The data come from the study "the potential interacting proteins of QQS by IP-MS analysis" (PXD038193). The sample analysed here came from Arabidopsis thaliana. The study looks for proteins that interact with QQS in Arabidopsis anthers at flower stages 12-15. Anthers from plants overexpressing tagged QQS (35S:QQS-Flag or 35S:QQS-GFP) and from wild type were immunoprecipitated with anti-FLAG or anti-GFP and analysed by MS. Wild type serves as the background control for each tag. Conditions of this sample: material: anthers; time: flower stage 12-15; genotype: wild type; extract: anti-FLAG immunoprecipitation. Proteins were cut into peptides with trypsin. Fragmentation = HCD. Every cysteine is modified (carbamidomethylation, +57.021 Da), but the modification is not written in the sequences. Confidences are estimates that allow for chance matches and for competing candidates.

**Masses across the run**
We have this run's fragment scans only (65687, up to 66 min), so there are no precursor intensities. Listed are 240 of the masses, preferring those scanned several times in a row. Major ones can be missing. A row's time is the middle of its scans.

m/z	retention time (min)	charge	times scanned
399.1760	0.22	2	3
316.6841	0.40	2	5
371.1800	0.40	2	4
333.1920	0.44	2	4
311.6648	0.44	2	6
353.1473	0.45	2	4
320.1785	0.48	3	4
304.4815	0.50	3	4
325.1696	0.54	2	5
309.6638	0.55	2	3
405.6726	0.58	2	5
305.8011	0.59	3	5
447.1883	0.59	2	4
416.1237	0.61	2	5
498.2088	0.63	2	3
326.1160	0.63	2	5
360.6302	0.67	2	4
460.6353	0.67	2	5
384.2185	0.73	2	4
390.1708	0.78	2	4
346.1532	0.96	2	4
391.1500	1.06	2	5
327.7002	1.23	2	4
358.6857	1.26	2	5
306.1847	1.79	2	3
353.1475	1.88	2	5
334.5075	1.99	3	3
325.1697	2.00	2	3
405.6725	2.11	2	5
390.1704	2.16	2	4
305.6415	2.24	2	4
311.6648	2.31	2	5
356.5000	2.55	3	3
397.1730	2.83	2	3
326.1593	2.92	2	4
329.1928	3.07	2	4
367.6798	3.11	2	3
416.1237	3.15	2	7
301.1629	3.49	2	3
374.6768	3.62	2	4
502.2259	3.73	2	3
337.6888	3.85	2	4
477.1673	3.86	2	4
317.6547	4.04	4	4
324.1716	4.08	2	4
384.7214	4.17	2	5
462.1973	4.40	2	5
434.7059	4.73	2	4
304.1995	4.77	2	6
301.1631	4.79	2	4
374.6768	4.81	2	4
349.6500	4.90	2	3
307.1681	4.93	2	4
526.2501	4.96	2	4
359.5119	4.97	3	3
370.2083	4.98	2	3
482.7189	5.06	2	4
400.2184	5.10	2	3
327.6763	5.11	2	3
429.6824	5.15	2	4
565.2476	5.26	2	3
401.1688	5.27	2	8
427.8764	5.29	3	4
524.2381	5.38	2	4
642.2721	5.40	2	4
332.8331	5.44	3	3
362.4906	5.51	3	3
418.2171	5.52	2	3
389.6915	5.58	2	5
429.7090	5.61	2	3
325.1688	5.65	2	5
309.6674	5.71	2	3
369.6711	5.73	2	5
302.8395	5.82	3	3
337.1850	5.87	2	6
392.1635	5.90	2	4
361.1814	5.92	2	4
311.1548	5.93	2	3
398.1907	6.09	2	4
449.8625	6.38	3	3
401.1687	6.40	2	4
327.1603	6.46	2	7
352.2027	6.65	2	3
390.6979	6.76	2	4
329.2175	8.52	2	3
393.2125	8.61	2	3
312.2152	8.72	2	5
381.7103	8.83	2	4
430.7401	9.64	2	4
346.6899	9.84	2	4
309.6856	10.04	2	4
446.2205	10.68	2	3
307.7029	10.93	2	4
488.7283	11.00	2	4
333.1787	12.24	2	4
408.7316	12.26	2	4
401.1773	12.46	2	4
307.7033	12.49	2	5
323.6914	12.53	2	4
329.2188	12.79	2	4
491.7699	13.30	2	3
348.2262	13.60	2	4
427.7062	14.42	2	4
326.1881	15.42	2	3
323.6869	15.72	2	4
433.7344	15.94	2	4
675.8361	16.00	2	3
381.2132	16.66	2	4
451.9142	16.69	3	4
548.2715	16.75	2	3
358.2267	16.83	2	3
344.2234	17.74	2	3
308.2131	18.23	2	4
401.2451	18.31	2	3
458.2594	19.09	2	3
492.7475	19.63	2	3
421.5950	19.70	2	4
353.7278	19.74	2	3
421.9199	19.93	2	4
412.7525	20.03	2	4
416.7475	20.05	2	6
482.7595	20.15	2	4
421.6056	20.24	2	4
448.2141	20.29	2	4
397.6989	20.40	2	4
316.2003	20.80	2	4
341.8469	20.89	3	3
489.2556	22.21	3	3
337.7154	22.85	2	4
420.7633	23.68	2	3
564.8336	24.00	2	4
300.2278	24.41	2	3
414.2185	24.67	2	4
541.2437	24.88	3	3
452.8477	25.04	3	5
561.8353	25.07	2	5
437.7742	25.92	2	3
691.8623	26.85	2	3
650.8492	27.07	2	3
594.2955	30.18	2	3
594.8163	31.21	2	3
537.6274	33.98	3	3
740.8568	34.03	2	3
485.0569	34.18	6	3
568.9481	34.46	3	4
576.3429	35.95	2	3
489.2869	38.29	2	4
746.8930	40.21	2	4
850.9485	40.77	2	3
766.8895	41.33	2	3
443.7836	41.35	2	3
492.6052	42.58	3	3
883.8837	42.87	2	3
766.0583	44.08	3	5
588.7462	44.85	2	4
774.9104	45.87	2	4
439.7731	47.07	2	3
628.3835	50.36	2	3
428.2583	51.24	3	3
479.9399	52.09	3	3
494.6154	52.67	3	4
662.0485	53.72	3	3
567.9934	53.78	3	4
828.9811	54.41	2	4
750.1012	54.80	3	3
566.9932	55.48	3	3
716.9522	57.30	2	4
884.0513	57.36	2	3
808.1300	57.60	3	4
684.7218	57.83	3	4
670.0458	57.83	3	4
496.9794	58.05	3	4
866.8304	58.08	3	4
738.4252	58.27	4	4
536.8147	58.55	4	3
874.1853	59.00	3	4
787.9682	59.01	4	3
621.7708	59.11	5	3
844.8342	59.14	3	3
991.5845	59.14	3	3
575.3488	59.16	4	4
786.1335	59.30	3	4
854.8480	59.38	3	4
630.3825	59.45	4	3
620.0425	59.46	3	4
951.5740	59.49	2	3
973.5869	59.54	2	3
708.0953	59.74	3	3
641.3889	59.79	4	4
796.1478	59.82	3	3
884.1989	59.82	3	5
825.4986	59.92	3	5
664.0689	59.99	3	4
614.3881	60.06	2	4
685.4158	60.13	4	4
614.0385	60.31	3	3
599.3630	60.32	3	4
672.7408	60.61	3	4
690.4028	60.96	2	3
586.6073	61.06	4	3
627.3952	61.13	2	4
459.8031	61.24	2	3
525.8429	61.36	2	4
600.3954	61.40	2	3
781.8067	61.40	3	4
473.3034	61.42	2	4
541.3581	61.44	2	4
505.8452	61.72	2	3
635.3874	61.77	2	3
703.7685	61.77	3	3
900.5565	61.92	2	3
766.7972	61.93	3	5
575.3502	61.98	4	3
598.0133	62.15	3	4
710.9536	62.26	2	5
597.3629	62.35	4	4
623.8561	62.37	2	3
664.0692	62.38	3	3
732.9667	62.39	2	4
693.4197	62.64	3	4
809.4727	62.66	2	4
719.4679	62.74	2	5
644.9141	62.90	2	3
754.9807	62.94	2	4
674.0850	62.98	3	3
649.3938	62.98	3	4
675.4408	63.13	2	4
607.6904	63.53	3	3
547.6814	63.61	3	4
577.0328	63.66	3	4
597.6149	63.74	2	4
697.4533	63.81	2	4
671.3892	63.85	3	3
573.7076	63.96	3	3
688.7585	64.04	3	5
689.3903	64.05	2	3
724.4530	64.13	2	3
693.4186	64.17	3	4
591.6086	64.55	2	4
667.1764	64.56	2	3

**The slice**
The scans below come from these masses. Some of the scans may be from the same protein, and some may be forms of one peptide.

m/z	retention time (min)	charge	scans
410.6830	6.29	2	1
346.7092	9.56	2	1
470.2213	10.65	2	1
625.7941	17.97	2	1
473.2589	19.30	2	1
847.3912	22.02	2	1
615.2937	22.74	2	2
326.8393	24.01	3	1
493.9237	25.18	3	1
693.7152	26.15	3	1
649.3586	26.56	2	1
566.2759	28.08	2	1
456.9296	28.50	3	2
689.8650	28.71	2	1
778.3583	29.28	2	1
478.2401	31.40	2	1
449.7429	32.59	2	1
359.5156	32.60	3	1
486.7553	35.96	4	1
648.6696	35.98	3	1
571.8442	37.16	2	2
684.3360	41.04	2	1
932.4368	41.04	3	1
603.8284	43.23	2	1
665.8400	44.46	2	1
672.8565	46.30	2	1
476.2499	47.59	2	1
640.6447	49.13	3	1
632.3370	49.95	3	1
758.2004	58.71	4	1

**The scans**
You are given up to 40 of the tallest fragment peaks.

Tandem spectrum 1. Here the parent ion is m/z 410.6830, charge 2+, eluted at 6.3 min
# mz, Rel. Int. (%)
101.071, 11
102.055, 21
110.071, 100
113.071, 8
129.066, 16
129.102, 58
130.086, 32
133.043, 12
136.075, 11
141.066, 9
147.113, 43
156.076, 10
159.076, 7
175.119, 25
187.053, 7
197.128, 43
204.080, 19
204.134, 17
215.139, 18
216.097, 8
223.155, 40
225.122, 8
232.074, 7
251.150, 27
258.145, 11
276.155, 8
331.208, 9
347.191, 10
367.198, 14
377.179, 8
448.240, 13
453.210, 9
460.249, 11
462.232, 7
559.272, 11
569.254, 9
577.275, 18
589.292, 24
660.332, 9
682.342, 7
Ion assignments: 175.119 (y1 +R) | 331.208 (y3 +GV) | 460.249 (y4 +E) | 589.292 (y5 +E) | 660.332 (y6 +A) | 232.074 (b2 +CA) | 133.043 (a1) | 204.080 (a2) | 102.055 (E immonium)
Candidate sequences:
1. CAEEGVR	high
2. ACEEVGR	very low
The fragments do not clearly separate these candidates.
From: NADP-dependent glyceraldehyde-3-phosphate dehydrogenase (ALDH11A3, Q1WIQ6)

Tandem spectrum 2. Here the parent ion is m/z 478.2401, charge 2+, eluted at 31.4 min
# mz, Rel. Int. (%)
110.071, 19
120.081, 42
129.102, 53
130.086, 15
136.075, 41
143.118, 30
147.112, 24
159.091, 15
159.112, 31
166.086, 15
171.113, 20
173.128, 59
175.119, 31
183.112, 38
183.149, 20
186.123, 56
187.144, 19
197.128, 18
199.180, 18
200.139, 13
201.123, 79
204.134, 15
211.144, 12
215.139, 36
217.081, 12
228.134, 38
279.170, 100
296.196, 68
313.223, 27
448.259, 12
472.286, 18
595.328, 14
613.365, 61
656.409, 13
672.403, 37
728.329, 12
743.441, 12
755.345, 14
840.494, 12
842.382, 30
Ion assignments: 147.112 (y1 +K) | 448.259 (y4 +GLM) | 595.328 (y5 +F) | 755.345 (y6 +C) | 842.382 (y7 +S) | 201.123 (b2 +LS) | 129.102 (y1-H2O) | 130.086 (y1-NH3) | 183.112 (b2-H2O) | 173.128 (a2) | 120.081 (F immonium)
Candidate sequences:
1. LSCFGLMK	very high
From: Serine/threonine-protein kinase BSK5 (BSK5, Q9FIL1) (or a close relative)

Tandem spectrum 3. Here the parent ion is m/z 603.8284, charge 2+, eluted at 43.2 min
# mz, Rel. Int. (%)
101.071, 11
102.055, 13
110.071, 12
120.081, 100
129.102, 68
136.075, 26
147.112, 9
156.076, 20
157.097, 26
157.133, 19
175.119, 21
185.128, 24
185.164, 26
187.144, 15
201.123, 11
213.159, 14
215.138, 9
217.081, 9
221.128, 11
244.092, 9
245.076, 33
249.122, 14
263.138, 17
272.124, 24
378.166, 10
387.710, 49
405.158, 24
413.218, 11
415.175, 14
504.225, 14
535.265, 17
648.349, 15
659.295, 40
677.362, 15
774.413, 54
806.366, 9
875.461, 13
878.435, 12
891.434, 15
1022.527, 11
Ion assignments: 175.119 (y1 +R) | 677.362 (y5) | 774.413 (y6 +P) | 387.710 (y6^2) | 875.461 (y7 +T) | 1022.527 (y8 +F) | 185.128 (b2 +LA) | 157.133 (a2) | 102.055 (E immonium) | 120.081 (F immonium) | 136.075 (Y immonium)
Candidate sequences:
1. LAFTPPEYLR	very high
From: Serine/threonine-protein kinase BSK5 (BSK5, Q9FIL1) (or a close relative)

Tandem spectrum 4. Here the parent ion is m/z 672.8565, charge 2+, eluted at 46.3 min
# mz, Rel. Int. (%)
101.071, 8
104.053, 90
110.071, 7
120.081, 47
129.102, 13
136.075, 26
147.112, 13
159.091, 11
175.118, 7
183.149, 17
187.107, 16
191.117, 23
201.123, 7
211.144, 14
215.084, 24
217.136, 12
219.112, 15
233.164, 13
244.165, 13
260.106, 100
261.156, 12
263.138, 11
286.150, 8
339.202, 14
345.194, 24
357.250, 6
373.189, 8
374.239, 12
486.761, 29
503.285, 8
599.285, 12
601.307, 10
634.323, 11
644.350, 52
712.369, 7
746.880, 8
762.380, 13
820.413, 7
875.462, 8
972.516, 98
Ion assignments: 147.112 (y1 +K) | 261.156 (y3 +GG) | 374.239 (y4 +L) | 503.285 (y5 +E) | 634.323 (y6 +M) | 762.380 (y7 +Q) | 875.462 (y8 +L) | 972.516 (y9 +P) | 486.761 (y9^2) | 260.106 (b3 +AGM) | 373.189 (b4 +I) | 129.102 (y1-H2O) | 187.107 (y2-NH3) | 101.071 (a2) | 345.194 (a4) | 183.149 (internal IP-CO) | 211.144 (internal IP) | 339.202 (internal PLQ) | 599.285 (internal PLQME) | 712.369 (internal PLQMEL) | 104.053 (M immonium)
Candidate sequences:
1. AGMIPLQMELGGK	very high
From: NADP-dependent glyceraldehyde-3-phosphate dehydrogenase (ALDH11A3, Q1WIQ6)

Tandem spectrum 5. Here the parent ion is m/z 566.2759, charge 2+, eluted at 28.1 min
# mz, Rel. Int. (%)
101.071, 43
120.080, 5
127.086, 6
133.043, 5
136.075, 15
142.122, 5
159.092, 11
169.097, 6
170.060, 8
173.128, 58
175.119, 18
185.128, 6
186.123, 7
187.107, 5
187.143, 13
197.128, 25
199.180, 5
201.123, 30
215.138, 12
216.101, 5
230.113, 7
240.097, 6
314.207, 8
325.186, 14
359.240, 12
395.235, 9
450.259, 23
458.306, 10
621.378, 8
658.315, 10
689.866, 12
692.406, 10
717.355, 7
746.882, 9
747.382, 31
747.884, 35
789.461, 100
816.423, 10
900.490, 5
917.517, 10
Ion assignments: 175.119 (y1 +R) | 717.355 (y6) | 816.423 (y7 +V) | 159.092 (W immonium)
Candidate sequences:
1. WEVDEANLR	high
From: Probable 1-acyl-sn-glycerol-3-phosphate acyltransferase 5 (LPAT5, Q9LHN4)

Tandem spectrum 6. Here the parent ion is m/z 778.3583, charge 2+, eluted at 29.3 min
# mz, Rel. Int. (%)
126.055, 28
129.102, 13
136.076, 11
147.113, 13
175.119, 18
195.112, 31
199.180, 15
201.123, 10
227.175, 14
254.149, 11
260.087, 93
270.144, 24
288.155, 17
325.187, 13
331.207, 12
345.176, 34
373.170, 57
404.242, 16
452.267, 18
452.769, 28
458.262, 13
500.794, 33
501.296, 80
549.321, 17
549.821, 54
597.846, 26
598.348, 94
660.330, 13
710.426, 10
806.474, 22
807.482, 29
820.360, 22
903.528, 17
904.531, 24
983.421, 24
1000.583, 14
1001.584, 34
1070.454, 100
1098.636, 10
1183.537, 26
Compared with scan 1, this peptide measures about 735.35 Da heavier. Shared peaks include that scan's y1, y3 and y6.
Ion assignments: 175.119 (y1 +R) | 331.207 (y3 +GV) | 660.330 (y6 +AEE) | 820.360 (y7 +C) | 983.421 (y8 +Y) | 1070.454 (y9 +S) | 1183.537 (y10 +I) | 260.087 (b3 +SGD) | 373.170 (b4 +L) | 345.176 (a4) | 136.076 (Y immonium)
Candidate sequences:
1. SGDLISYCAEEGVR	very high
From: NADP-dependent glyceraldehyde-3-phosphate dehydrogenase (ALDH11A3, Q1WIQ6)
Probable co-eluting peptide: SSIAPPPPPPPPVTAK (2+, m/z 776.94): 147.113 (y1) | 288.155 (b3) | 806.474 (y8) | 903.528 (y9) | 1000.583 (y10)

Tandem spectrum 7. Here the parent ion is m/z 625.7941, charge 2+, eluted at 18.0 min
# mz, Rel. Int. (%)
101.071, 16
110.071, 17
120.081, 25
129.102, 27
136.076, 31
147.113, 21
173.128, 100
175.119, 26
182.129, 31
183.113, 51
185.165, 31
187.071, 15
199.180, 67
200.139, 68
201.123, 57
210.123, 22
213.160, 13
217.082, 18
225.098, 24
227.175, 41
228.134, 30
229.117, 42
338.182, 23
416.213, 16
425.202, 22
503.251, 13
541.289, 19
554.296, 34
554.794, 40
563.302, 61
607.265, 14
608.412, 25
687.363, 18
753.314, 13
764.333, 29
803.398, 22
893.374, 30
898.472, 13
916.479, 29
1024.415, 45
Ion assignments: 175.119 (y1 +R) | 503.251 (y4 +QEA) | 764.333 (y6 +TC) | 893.374 (y7 +E) | 1024.415 (y8 +M) | 227.175 (b2 +LL) | 199.180 (a2) | 101.071 (Q immonium)
Candidate sequences:
1. LLMETCQEAR	very high
From: hypothetical protein (AN1_LOCUS16367, A0A654FJC0)

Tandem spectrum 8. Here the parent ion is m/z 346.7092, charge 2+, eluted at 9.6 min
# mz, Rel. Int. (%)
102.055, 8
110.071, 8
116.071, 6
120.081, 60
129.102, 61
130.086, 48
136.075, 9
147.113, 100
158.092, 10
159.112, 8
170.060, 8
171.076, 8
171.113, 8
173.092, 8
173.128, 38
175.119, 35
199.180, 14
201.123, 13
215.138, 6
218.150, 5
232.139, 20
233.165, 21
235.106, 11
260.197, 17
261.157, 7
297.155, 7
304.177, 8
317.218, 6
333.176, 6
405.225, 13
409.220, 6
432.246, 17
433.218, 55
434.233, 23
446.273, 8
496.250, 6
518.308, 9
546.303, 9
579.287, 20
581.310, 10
Ion assignments: none
Candidate sequences: unknown

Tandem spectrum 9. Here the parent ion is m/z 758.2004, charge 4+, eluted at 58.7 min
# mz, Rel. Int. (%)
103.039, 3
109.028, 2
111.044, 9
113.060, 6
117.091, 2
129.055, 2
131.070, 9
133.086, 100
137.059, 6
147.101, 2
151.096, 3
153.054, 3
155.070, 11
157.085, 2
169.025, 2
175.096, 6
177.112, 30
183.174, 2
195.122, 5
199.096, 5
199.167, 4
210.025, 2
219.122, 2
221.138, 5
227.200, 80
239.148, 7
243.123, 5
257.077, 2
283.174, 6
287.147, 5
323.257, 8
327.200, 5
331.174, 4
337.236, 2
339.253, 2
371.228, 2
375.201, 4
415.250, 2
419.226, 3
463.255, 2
Ion assignments: none
Candidate sequences: no confident match

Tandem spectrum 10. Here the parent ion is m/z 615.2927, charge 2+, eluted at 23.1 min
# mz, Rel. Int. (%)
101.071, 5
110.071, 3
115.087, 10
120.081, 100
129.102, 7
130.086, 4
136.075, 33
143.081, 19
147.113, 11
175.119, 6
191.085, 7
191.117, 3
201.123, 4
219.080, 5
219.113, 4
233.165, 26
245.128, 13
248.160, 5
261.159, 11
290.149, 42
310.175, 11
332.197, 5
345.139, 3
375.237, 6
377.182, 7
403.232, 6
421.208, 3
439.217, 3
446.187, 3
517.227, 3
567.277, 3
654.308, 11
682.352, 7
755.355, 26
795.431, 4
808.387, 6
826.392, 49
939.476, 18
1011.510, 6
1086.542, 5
Ion assignments: 175.119 (y1 +R) | 682.352 (y6) | 795.431 (y7 +L) | 1011.510 (y9 +SE) | 219.080 (b2 +SM) | 191.085 (a2) | 136.075 (Y immonium)
Candidate sequences:
1. SMSELSTGYVR	high
From: Alkaline/neutral invertase CINV2 (CINV2, Q67XD9)

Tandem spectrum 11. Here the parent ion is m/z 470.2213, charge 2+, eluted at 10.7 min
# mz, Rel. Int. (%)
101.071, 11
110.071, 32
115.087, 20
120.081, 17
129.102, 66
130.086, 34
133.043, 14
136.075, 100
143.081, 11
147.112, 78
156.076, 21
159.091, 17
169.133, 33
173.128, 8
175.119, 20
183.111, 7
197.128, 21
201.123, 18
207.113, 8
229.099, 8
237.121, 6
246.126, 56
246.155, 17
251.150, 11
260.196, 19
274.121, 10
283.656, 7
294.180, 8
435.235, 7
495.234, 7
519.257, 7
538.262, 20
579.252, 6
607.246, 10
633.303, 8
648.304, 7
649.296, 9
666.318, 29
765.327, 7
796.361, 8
Ion assignments: 175.119 (y1 +R) | 246.155 (y2 +A) | 538.262 (y4 +YE) | 666.318 (y5 +Q) | 274.121 (b2 +CL) | 765.327 (b6) | 648.304 (y5-H2O) | 649.296 (y5-NH3) | 133.043 (a1) | 246.126 (a2) | 101.071 (Q immonium) | 136.075 (Y immonium)
Candidate sequences:
1. CLQYEAR	very high
From: Serine/threonine-protein kinase BSK5 (BSK5, Q9FIL1) (or a close relative)

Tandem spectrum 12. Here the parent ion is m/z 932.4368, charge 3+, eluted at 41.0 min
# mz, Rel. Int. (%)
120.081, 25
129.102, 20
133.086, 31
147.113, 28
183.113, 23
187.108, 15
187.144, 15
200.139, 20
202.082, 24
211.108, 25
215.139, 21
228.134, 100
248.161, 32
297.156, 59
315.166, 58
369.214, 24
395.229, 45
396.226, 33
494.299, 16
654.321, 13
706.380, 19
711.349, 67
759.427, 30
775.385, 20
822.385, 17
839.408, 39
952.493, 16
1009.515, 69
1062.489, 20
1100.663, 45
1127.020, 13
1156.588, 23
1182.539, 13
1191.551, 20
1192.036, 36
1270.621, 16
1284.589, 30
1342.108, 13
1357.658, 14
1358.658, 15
Ion assignments: 147.113 (y1 +K) | 248.161 (y2 +T) | 395.229 (y3 +F) | 494.299 (y4 +V) | 711.349 (y6 +GC) | 839.408 (y7 +Q) | 952.493 (y8 +L) | 1009.515 (y9 +G) | 1156.588 (y10 +F) | 1270.621 (y11 +N) | 1357.658 (y12 +S) | 1062.489 (y19^2) | 1127.020 (y20^2 +E) | 1284.589 (y23^2 +SVE) | 228.134 (b2 +IN) | 315.166 (b3 +S) | 129.102 (y1-H2O) | 822.385 (y7-NH3) | 1182.539 (y21-H2O^2) | 211.108 (b2-NH3) | 297.156 (b3-H2O) | 396.226 (b4-H2O) | 1192.036 (b22-H2O^2) | 200.139 (a2) | 187.108 (internal SV) | 202.082 (internal NS) | 120.081 (F immonium) | 1358.658 (y12 isotope)
Candidate sequences:
1. INSVEEGINHCNASNFGLQGCVFTK	very high
From: NADP-dependent glyceraldehyde-3-phosphate dehydrogenase (ALDH11A3, Q1WIQ6)

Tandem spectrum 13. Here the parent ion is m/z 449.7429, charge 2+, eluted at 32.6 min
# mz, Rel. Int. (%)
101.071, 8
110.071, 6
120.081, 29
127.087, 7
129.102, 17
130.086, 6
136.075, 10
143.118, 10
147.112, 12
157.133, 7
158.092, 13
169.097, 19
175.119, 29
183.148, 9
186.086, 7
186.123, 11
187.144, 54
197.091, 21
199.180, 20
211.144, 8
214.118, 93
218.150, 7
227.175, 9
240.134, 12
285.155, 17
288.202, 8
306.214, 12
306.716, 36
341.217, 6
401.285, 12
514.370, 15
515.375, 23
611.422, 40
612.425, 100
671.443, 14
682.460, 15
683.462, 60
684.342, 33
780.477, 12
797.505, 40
Ion assignments: 175.119 (y1 +R) | 684.342 (y6) | 158.092 (y1-NH3) | 187.144 (a2) | 120.081 (F immonium)
Candidate sequences:
1. TIGFFGTR	low
From: hypothetical protein (AN1_LOCUS16367, A0A654FJC0), if the peptide is right
Probable co-eluting peptide: VNAPLLLR (2+, m/z 448.29): 214.118 (b2) | 285.155 (b3) | 288.202 (y2) | 401.285 (y3) | 514.370 (y4) | 611.422 (y5) | 682.460 (y6)

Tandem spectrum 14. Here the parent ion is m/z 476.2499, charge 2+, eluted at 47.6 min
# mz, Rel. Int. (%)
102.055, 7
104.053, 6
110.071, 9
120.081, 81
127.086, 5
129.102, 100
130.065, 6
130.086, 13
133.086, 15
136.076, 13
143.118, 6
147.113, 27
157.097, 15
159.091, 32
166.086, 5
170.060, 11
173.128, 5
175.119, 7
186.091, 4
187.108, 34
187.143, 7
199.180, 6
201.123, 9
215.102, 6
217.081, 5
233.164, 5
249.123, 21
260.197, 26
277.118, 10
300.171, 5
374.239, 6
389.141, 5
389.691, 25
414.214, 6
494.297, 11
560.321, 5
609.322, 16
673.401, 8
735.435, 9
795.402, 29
Ion assignments: 147.113 (y1 +K) | 260.197 (y2 +L) | 494.297 (y4 +SF) | 609.322 (y5 +D) | 795.402 (y6 +W) | 157.097 (b2 +GV) | 130.086 (y1-NH3) | 389.691 (y6-NH3^2) | 129.102 (a2) | 120.081 (F immonium) | 159.091 (W immonium)
Candidate sequences:
1. GVWDSFLK	very high
From: hypothetical protein (AT9943_LOCUS16530, A0A7G2F229)

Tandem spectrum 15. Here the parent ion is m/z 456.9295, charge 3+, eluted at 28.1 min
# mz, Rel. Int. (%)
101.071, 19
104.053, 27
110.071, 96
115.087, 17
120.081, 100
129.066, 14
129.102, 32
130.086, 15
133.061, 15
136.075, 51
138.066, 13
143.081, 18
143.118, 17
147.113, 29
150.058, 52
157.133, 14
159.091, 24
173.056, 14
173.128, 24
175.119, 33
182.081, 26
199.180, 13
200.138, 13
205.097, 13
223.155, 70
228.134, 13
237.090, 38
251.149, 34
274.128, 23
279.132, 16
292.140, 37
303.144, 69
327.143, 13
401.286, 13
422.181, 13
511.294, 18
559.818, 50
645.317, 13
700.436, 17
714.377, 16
Ion assignments: 175.119 (y1 +R) | 401.286 (y3 +LI) | 700.436 (y6 +ALD) | 511.294 (y9^2 +PSH) | 559.818 (y10^2 +P) | 251.149 (b2 +HI) | 223.155 (a2) | 110.071 (H immonium)
Candidate sequences:
1. HIPPSHALDLIR	high
From: Serine/threonine-protein kinase BSK5 (BSK5, Q9FIL1) (or a close relative)

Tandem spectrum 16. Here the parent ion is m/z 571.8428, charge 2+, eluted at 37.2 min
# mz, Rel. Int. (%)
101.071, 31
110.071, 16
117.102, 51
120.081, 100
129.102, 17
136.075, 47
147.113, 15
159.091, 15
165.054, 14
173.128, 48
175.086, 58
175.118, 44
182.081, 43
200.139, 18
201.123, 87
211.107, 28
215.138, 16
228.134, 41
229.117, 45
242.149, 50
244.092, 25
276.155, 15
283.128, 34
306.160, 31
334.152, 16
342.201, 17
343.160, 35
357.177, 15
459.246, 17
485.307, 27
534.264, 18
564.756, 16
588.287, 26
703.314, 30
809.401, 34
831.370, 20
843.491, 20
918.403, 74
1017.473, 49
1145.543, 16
Ion assignments: 147.113 (y1 +K) | 485.307 (y4 +PLQ) | 843.491 (y8) | 201.123 (b2 +SL) | 129.102 (y1-H2O) | 173.128 (a2) | 101.071 (Q immonium)
Candidate sequences:
1. SLVSSLAPLQK	high
From: Serine/threonine-protein kinase BSK5 (BSK5, Q9FIL1)
Probable co-eluting peptide: VQDILQVSQDEFHR (3+, m/z 571.96): 175.118 (y1) | 228.134 (b2) | 343.160 (b3) | 459.246 (y3) | 588.287 (y4) | 703.314 (y5) | 831.370 (y6) | 918.403 (y7) | 1017.473 (y8)

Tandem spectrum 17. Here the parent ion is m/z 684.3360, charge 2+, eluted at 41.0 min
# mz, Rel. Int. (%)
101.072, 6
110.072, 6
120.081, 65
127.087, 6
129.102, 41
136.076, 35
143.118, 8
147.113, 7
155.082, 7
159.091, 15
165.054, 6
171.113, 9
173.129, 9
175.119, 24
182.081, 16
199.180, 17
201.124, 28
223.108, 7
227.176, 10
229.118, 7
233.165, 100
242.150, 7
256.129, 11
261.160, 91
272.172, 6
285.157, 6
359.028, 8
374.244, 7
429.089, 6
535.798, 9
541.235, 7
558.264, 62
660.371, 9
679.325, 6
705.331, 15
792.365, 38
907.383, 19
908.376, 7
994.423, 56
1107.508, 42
Ion assignments: 175.119 (y1 +R) | 558.264 (y5) | 705.331 (y6 +F) | 792.365 (y7 +S) | 907.383 (y8 +D) | 994.423 (y9 +S) | 1107.508 (y10 +L) | 261.160 (b2 +FL) | 374.244 (b3 +L) | 541.235 (y5-NH3) | 233.165 (a2) | 127.087 (internal PG-CO) | 155.082 (internal PG) | 173.129 (internal LS-CO) | 199.180 (internal LL-CO) | 201.124 (internal LS) | 227.176 (internal LL) | 120.081 (F immonium)
Candidate sequences:
1. FLLSDSFPGNDR	very high
From: NADP-dependent glyceraldehyde-3-phosphate dehydrogenase (ALDH11A3, Q1WIQ6)

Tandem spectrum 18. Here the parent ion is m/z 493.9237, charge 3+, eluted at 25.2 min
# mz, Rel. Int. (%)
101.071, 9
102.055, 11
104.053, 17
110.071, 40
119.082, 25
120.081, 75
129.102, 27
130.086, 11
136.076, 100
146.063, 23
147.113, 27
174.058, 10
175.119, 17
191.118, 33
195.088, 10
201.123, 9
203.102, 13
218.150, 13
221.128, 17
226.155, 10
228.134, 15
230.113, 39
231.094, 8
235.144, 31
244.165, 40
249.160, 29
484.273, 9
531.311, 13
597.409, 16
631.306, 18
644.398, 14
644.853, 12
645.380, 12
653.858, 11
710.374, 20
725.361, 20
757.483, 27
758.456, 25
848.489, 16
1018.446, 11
Ion assignments: 175.119 (y1 +R) | 597.409 (y5) | 653.858 (y11^2) | 174.058 (b1 +[Acetyl]-M) | 644.853 (y11-H2O^2) | 146.063 (a1) | 102.055 (E immonium) | 104.053 (M immonium) | 110.071 (H immonium)
Candidate sequences:
1. [Acetyl]-MEEGHKEPLVLR	high
From: Alkaline/neutral invertase CINV2 (CINV2, Q67XD9)

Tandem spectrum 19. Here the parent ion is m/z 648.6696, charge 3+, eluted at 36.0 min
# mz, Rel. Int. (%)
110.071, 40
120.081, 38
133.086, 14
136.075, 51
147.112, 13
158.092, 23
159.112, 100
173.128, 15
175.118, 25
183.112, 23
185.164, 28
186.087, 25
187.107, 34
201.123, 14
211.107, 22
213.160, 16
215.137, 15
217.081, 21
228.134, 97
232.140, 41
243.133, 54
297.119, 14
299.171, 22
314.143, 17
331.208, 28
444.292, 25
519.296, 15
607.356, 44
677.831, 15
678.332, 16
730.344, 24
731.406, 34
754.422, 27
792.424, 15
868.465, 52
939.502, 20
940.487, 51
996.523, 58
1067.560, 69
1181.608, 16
Ion assignments: 175.118 (y1 +R) | 731.406 (y7) | 213.160 (b2 +IV) | 158.092 (y1-NH3) | 185.164 (a2) | 110.071 (H immonium) | 136.075 (Y immonium)
Candidate sequences:
1. IVEHYGYTHLSAGDLLR	low
From: UMP-CMP kinase 3 (UMK3, O04905), if the peptide is right

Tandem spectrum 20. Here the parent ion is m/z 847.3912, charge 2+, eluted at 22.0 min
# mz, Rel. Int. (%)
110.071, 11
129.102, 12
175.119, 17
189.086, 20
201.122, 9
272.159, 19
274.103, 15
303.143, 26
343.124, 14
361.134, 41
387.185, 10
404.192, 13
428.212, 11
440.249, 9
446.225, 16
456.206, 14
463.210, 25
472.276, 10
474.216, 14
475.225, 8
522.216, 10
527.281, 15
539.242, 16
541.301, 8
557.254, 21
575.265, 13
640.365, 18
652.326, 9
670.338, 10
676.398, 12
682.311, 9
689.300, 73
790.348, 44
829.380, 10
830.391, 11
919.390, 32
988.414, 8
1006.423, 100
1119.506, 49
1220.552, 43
Ion assignments: 175.119 (y1 +R) | 463.210 (y3 +CQ) | 689.300 (y5 +PE) | 790.348 (y6 +T) | 919.390 (y7 +E) | 1006.423 (y8 +S) | 1119.506 (y9 +L) | 1220.552 (y10 +T) | 189.086 (b2 +ST) | 361.134 (b4 +GD) | 474.216 (b5 +L) | 575.265 (b6 +T) | 988.414 (y8-H2O) | 343.124 (b4-H2O) | 456.206 (b5-H2O) | 557.254 (b6-H2O) | 670.338 (b7-H2O) | 446.225 (a5) | 201.122 (internal LS) | 274.103 (internal TGD) | 387.185 (internal TGDL)
Candidate sequences:
1. STGDLTLSETPECQR	very high
From: Alkaline/neutral invertase CINV2 (CINV2, Q67XD9)

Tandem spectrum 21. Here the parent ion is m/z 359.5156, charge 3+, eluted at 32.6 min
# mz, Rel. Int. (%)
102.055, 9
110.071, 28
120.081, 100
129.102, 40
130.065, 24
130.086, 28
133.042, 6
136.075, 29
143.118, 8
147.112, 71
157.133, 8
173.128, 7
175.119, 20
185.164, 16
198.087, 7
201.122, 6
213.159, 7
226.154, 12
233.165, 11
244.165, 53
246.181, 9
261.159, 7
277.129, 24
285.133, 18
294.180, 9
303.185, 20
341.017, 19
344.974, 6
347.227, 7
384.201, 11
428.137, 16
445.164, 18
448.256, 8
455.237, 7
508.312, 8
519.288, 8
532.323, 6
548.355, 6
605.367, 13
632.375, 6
Ion assignments: 147.112 (y1 +K) | 244.165 (y2 +P) | 448.256 (y4 +GF) | 519.288 (y5 +A) | 632.375 (y6 +L) | 445.164 (b3 +CFH) | 129.102 (y1-H2O) | 130.086 (y1-NH3) | 226.154 (y2-H2O) | 133.042 (a1) | 285.133 (internal FH) | 110.071 (H immonium) | 120.081 (F immonium)
Candidate sequences:
1. CFHLAGFPK	very high
From: NADP-dependent glyceraldehyde-3-phosphate dehydrogenase (ALDH11A3, Q1WIQ6)

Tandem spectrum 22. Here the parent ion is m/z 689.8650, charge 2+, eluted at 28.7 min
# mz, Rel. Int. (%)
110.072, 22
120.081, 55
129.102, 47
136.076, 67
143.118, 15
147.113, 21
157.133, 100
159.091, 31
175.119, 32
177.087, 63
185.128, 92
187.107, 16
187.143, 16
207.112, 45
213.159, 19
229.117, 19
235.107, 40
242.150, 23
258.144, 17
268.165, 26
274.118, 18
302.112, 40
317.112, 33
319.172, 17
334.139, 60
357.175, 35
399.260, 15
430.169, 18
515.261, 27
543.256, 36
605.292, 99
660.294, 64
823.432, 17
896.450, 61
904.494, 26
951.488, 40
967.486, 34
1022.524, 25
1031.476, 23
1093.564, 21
Ion assignments: 175.119 (y1 +R) | 823.432 (y7) | 951.488 (y9 +GA) | 1022.524 (y10 +A) | 1093.564 (y11 +A) | 187.107 (b2 +VS) | 268.165 (b3-H2O) | 136.076 (Y immonium)
Candidate sequences:
1. VSVAAGAVEVGTYR	high
From: Long-chain-alcohol oxidase FAO4B (FAO4B, Q94BP3)

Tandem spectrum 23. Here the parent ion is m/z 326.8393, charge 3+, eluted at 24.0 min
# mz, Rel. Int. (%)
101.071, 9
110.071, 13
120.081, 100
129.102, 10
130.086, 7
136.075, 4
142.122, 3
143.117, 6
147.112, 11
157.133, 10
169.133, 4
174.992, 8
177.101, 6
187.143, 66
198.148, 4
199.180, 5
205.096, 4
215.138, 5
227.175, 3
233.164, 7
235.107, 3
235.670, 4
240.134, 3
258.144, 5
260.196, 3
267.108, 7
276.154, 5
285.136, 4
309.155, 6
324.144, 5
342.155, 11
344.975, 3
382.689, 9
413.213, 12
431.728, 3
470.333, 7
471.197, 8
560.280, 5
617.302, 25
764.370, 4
Ion assignments: 147.112 (y1 +K) | 276.154 (y2 +E) | 413.213 (y3 +H) | 560.280 (y4 +F) | 617.302 (y5 +G) | 309.155 (y5^2) | 764.370 (y6 +F) | 382.689 (y6^2) | 215.138 (b2 +TL) | 129.102 (y1-H2O) | 130.086 (y1-NH3) | 258.144 (y2-H2O) | 187.143 (a2) | 177.101 (internal FG-CO) | 205.096 (internal FG) | 267.108 (internal HE) | 285.136 (internal FH) | 342.155 (internal GFH) | 471.197 (internal GFHE) | 110.071 (H immonium) | 120.081 (F immonium)
Candidate sequences:
1. TLFGFHEK	very high
From: GDSL esterase/lipase APG (APG, Q9LU14)

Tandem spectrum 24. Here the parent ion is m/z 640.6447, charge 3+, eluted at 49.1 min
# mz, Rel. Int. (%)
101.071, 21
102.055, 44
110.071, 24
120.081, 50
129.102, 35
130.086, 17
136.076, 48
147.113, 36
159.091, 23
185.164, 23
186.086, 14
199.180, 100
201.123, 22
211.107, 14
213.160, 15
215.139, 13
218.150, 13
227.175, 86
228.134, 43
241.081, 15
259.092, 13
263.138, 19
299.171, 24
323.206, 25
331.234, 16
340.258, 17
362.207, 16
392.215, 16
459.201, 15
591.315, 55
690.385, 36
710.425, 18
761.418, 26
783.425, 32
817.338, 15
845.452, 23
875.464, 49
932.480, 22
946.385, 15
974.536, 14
Ion assignments: 147.113 (y1 +K) | 218.150 (y2 +A) | 331.234 (y3 +L) | 591.315 (y5 +ME) | 690.385 (y6 +V) | 761.418 (y7 +A) | 875.464 (y8 +N) | 974.536 (y9 +V) | 228.134 (b2 +VQ) | 299.171 (b3 +A) | 459.201 (b4 +C) | 946.385 (b8) | 129.102 (y1-H2O) | 130.086 (y1-NH3) | 201.123 (y2-NH3) | 211.107 (b2-NH3) | 101.071 (Q immonium) | 102.055 (E immonium)
Candidate sequences:
1. VQACTQEEVNAVMELAK	very high
From: NADP-dependent glyceraldehyde-3-phosphate dehydrogenase (ALDH11A3, Q1WIQ6)

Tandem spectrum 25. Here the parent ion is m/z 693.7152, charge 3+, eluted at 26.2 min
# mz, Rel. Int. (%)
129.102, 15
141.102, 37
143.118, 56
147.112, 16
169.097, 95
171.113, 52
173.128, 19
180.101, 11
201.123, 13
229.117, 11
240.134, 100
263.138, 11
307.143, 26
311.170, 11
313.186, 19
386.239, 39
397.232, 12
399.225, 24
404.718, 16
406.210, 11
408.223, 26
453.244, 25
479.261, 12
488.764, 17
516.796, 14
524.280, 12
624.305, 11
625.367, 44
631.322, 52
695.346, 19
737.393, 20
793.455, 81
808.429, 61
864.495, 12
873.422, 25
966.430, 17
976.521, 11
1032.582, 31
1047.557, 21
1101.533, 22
Ion assignments: none
Candidate sequences: no peptide assigned
Some peaks fit a peptide that may have been co-isolated: AVIDINQPQVCK (2+, m/z 692.87): 147.112 (y1) | 171.113 (b2) | 307.143 (y2) | 399.225 (b4) | 406.210 (y3) | 631.322 (y5) | 873.422 (y7) | 1101.533 (y9)

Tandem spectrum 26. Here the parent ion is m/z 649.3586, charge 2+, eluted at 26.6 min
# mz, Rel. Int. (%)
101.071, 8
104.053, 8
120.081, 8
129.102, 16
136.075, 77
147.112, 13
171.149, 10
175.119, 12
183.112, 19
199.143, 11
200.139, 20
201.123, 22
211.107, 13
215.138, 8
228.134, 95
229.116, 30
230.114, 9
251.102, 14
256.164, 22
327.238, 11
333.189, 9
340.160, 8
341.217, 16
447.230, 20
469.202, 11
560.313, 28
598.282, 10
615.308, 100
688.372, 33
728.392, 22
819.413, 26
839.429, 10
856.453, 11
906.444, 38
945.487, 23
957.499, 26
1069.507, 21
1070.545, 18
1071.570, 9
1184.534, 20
Ion assignments: 147.112 (y1 +K) | 615.308 (y5) | 728.392 (y6 +I) | 856.453 (y7 +Q) | 957.499 (y8 +T) | 228.134 (b2 +IN) | 341.217 (b3 +L) | 129.102 (y1-H2O) | 598.282 (y5-NH3) | 839.429 (y7-NH3) | 211.107 (b2-NH3) | 200.139 (a2) | 340.160 (internal PNQ) | 469.202 (internal PNQE) | 101.071 (Q immonium)
Candidate sequences:
1. INLTQIPNQEK	very high
From: Probable 1-acyl-sn-glycerol-3-phosphate acyltransferase 5 (LPAT5, Q9LHN4)

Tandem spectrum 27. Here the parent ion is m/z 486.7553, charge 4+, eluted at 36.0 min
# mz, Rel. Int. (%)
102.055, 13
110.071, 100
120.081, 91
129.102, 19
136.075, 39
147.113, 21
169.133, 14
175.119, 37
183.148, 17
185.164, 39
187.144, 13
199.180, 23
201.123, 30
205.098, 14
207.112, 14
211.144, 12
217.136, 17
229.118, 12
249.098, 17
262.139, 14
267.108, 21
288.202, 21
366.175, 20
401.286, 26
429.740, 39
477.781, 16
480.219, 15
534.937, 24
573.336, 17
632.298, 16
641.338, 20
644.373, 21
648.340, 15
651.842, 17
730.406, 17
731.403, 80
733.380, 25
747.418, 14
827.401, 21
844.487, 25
Ion assignments: 175.119 (y1 +R) | 288.202 (y2 +L) | 401.286 (y3 +L) | 573.336 (y5 +GD) | 644.373 (y6 +A) | 731.403 (y7 +S) | 844.487 (y8 +L) | 651.842 (y12^2) | 733.380 (y13^2 +Y) | 534.937 (y14^3 +H) | 185.164 (a2) | 201.123 (internal LS) | 229.118 (internal VE) | 249.098 (internal EH-H2O) | 267.108 (internal EH) | 366.175 (internal VEH) | 102.055 (E immonium) | 110.071 (H immonium) | 136.075 (Y immonium)
Candidate sequences:
1. IVEHYGYTHLSAGDLLR	very high
From: UMP-CMP kinase 3 (UMK3, O04905)

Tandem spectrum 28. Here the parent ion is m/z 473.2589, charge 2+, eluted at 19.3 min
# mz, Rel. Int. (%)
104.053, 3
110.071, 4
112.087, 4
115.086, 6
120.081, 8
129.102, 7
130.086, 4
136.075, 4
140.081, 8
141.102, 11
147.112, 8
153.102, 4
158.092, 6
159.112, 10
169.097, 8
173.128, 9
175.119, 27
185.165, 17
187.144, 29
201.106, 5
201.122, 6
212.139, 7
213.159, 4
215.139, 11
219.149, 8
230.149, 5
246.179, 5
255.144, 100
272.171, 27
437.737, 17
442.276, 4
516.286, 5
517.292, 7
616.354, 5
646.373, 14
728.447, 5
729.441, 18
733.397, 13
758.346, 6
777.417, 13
Ion assignments: 147.112 (y1 +K) | 246.179 (y2 +V) | 646.373 (y6) | 777.417 (y7 +M) | 437.737 (y8^2 +P) | 169.097 (b2 +AP) | 129.102 (y1-H2O) | 130.086 (y1-NH3) | 215.139 (y4-NH3^2) | 141.102 (a2) | 104.053 (M immonium)
Candidate sequences:
1. APMAESLVK	very high
From: NADP-dependent glyceraldehyde-3-phosphate dehydrogenase (ALDH11A3, Q1WIQ6)

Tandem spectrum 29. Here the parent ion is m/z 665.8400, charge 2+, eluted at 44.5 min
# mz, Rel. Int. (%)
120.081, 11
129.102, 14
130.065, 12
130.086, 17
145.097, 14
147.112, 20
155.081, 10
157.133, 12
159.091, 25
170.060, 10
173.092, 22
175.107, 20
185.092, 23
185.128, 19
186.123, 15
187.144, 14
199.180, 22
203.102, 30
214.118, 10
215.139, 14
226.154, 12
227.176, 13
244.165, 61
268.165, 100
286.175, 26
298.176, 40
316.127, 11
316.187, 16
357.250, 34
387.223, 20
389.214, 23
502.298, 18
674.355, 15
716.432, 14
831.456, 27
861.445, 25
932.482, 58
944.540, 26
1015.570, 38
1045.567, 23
Ion assignments: 147.112 (y1 +K) | 357.250 (y3 +PL) | 674.355 (y6 +GEM) | 316.127 (b2 +WE) | 129.102 (y1-H2O) | 130.086 (y1-NH3) | 159.091 (W immonium)
Candidate sequences:
1. WEELVGEMPLK	high
2. WEELVGEMLPK	very low
The order of two neighbouring residues is in doubt.
From: Alkaline/neutral invertase CINV2 (CINV2, Q67XD9) (or a close relative)

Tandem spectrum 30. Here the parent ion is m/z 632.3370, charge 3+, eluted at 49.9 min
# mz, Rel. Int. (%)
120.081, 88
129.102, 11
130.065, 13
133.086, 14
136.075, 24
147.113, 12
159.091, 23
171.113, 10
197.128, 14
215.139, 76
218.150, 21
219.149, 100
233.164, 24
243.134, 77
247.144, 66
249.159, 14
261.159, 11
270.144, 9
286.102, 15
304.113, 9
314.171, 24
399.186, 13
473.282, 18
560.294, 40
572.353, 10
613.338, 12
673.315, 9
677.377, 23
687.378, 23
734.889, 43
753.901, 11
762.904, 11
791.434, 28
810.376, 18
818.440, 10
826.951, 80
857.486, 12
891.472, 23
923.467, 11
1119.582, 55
Ion assignments: 147.113 (y1 +K) | 218.150 (y2 +A) | 673.315 (y5 +YYE) | 810.376 (y6 +H) | 923.467 (y7 +I) | 1119.582 (y9 +PV) | 560.294 (y9^2) | 247.144 (b2 +VF) | 129.102 (y1-H2O) | 219.149 (a2) | 197.128 (internal PV) | 215.139 (internal LE-CO) | 233.164 (internal FL-CO) | 243.134 (internal LE) | 261.159 (internal FL) | 286.102 (internal ESS-H2O) | 304.113 (internal ESS) | 120.081 (F immonium) | 136.075 (Y immonium)
Candidate sequences:
1. VFLESSLPVIHYYEAK	high
From: UMP-CMP kinase 3 (UMK3, O04905)

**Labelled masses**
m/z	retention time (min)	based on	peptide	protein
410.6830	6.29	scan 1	CAEEGVR	ALDH11A3
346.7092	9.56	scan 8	unlabelled	-
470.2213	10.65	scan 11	CLQYEAR	BSK5 (or a close relative)
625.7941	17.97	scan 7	LLMETCQEAR	hypothetical protein (A0A654FJC0)
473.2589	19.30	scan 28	APMAESLVK	ALDH11A3
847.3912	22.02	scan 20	STGDLTLSETPECQR	CINV2
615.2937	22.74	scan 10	SMSELSTGYVR	CINV2
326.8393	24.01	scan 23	TLFGFHEK	APG
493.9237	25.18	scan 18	[Acetyl]-MEEGHKEPLVLR	CINV2
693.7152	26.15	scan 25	unlabelled	-
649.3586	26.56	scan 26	INLTQIPNQEK	LPAT5
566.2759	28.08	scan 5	WEVDEANLR	LPAT5
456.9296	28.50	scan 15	HIPPSHALDLIR	BSK5 (or a close relative)
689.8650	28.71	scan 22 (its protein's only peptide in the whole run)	VSVAAGAVEVGTYR	FAO4B (rests on one peptide)
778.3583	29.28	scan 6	SGDLISYCAEEGVR	ALDH11A3
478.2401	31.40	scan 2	LSCFGLMK	BSK5 (or a close relative)
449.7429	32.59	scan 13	TIGFFGTR (uncertain)	hypothetical protein (A0A654FJC0), if the peptide is right
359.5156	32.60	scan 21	CFHLAGFPK	ALDH11A3
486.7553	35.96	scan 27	IVEHYGYTHLSAGDLLR	UMK3
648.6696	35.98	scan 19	IVEHYGYTHLSAGDLLR (only a guess)	UMK3, if the peptide is right
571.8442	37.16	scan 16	SLVSSLAPLQK	BSK5
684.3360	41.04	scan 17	FLLSDSFPGNDR	ALDH11A3
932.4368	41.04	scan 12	INSVEEGINHCNASNFGLQGCVFTK	ALDH11A3
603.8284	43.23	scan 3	LAFTPPEYLR	BSK5 (or a close relative)
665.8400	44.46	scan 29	WEELVGEMPLK	CINV2 (or a close relative)
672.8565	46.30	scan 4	AGMIPLQMELGGK	ALDH11A3
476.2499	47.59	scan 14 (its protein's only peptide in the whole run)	GVWDSFLK	hypothetical protein (A0A7G2F229) (rests on one peptide)
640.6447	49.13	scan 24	VQACTQEEVNAVMELAK	ALDH11A3
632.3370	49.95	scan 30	VFLESSLPVIHYYEAK	UMK3
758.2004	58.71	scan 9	unlabelled	-

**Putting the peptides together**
- Scans 1, 4, 6, 12, 17, 21, 24 and 28: 8 peptides of NADP-dependent glyceraldehyde-3-phosphate dehydrogenase (ALDH11A3, Q1WIQ6). These scans cover residues 47-63, 93-101, 117-130, 137-148, 207-215, 256-268 and 402-426 of its 496 residues.
- Scans 2, 3, 11, 15 and 16: 5 peptides of Serine/threonine-protein kinase BSK5 (BSK5, Q9FIL1). These scans cover residues 193-200, 212-221, 246-257, 288-294 and 301-311 of its 489 residues. 4 of the peptides could also come from a close relative.
- Scans 5 and 26: 2 peptides of Probable 1-acyl-sn-glycerol-3-phosphate acyltransferase 5 (LPAT5, Q9LHN4). These scans cover residues 152-160 and 262-272 of its 375 residues.
- Scans 10, 18, 20 and 29: 4 peptides of Alkaline/neutral invertase CINV2 (CINV2, Q67XD9). These scans cover residues 1-12, 50-60, 227-241 and 417-427 of its 558 residues. 1 of the peptides could also come from a close relative.
- Scans 27 and 30: 2 peptides of UMP-CMP kinase 3 (UMK3, O04905). These scans cover residues 34-50 and 155-170 of its 202 residues. Scan 19 may belong here too.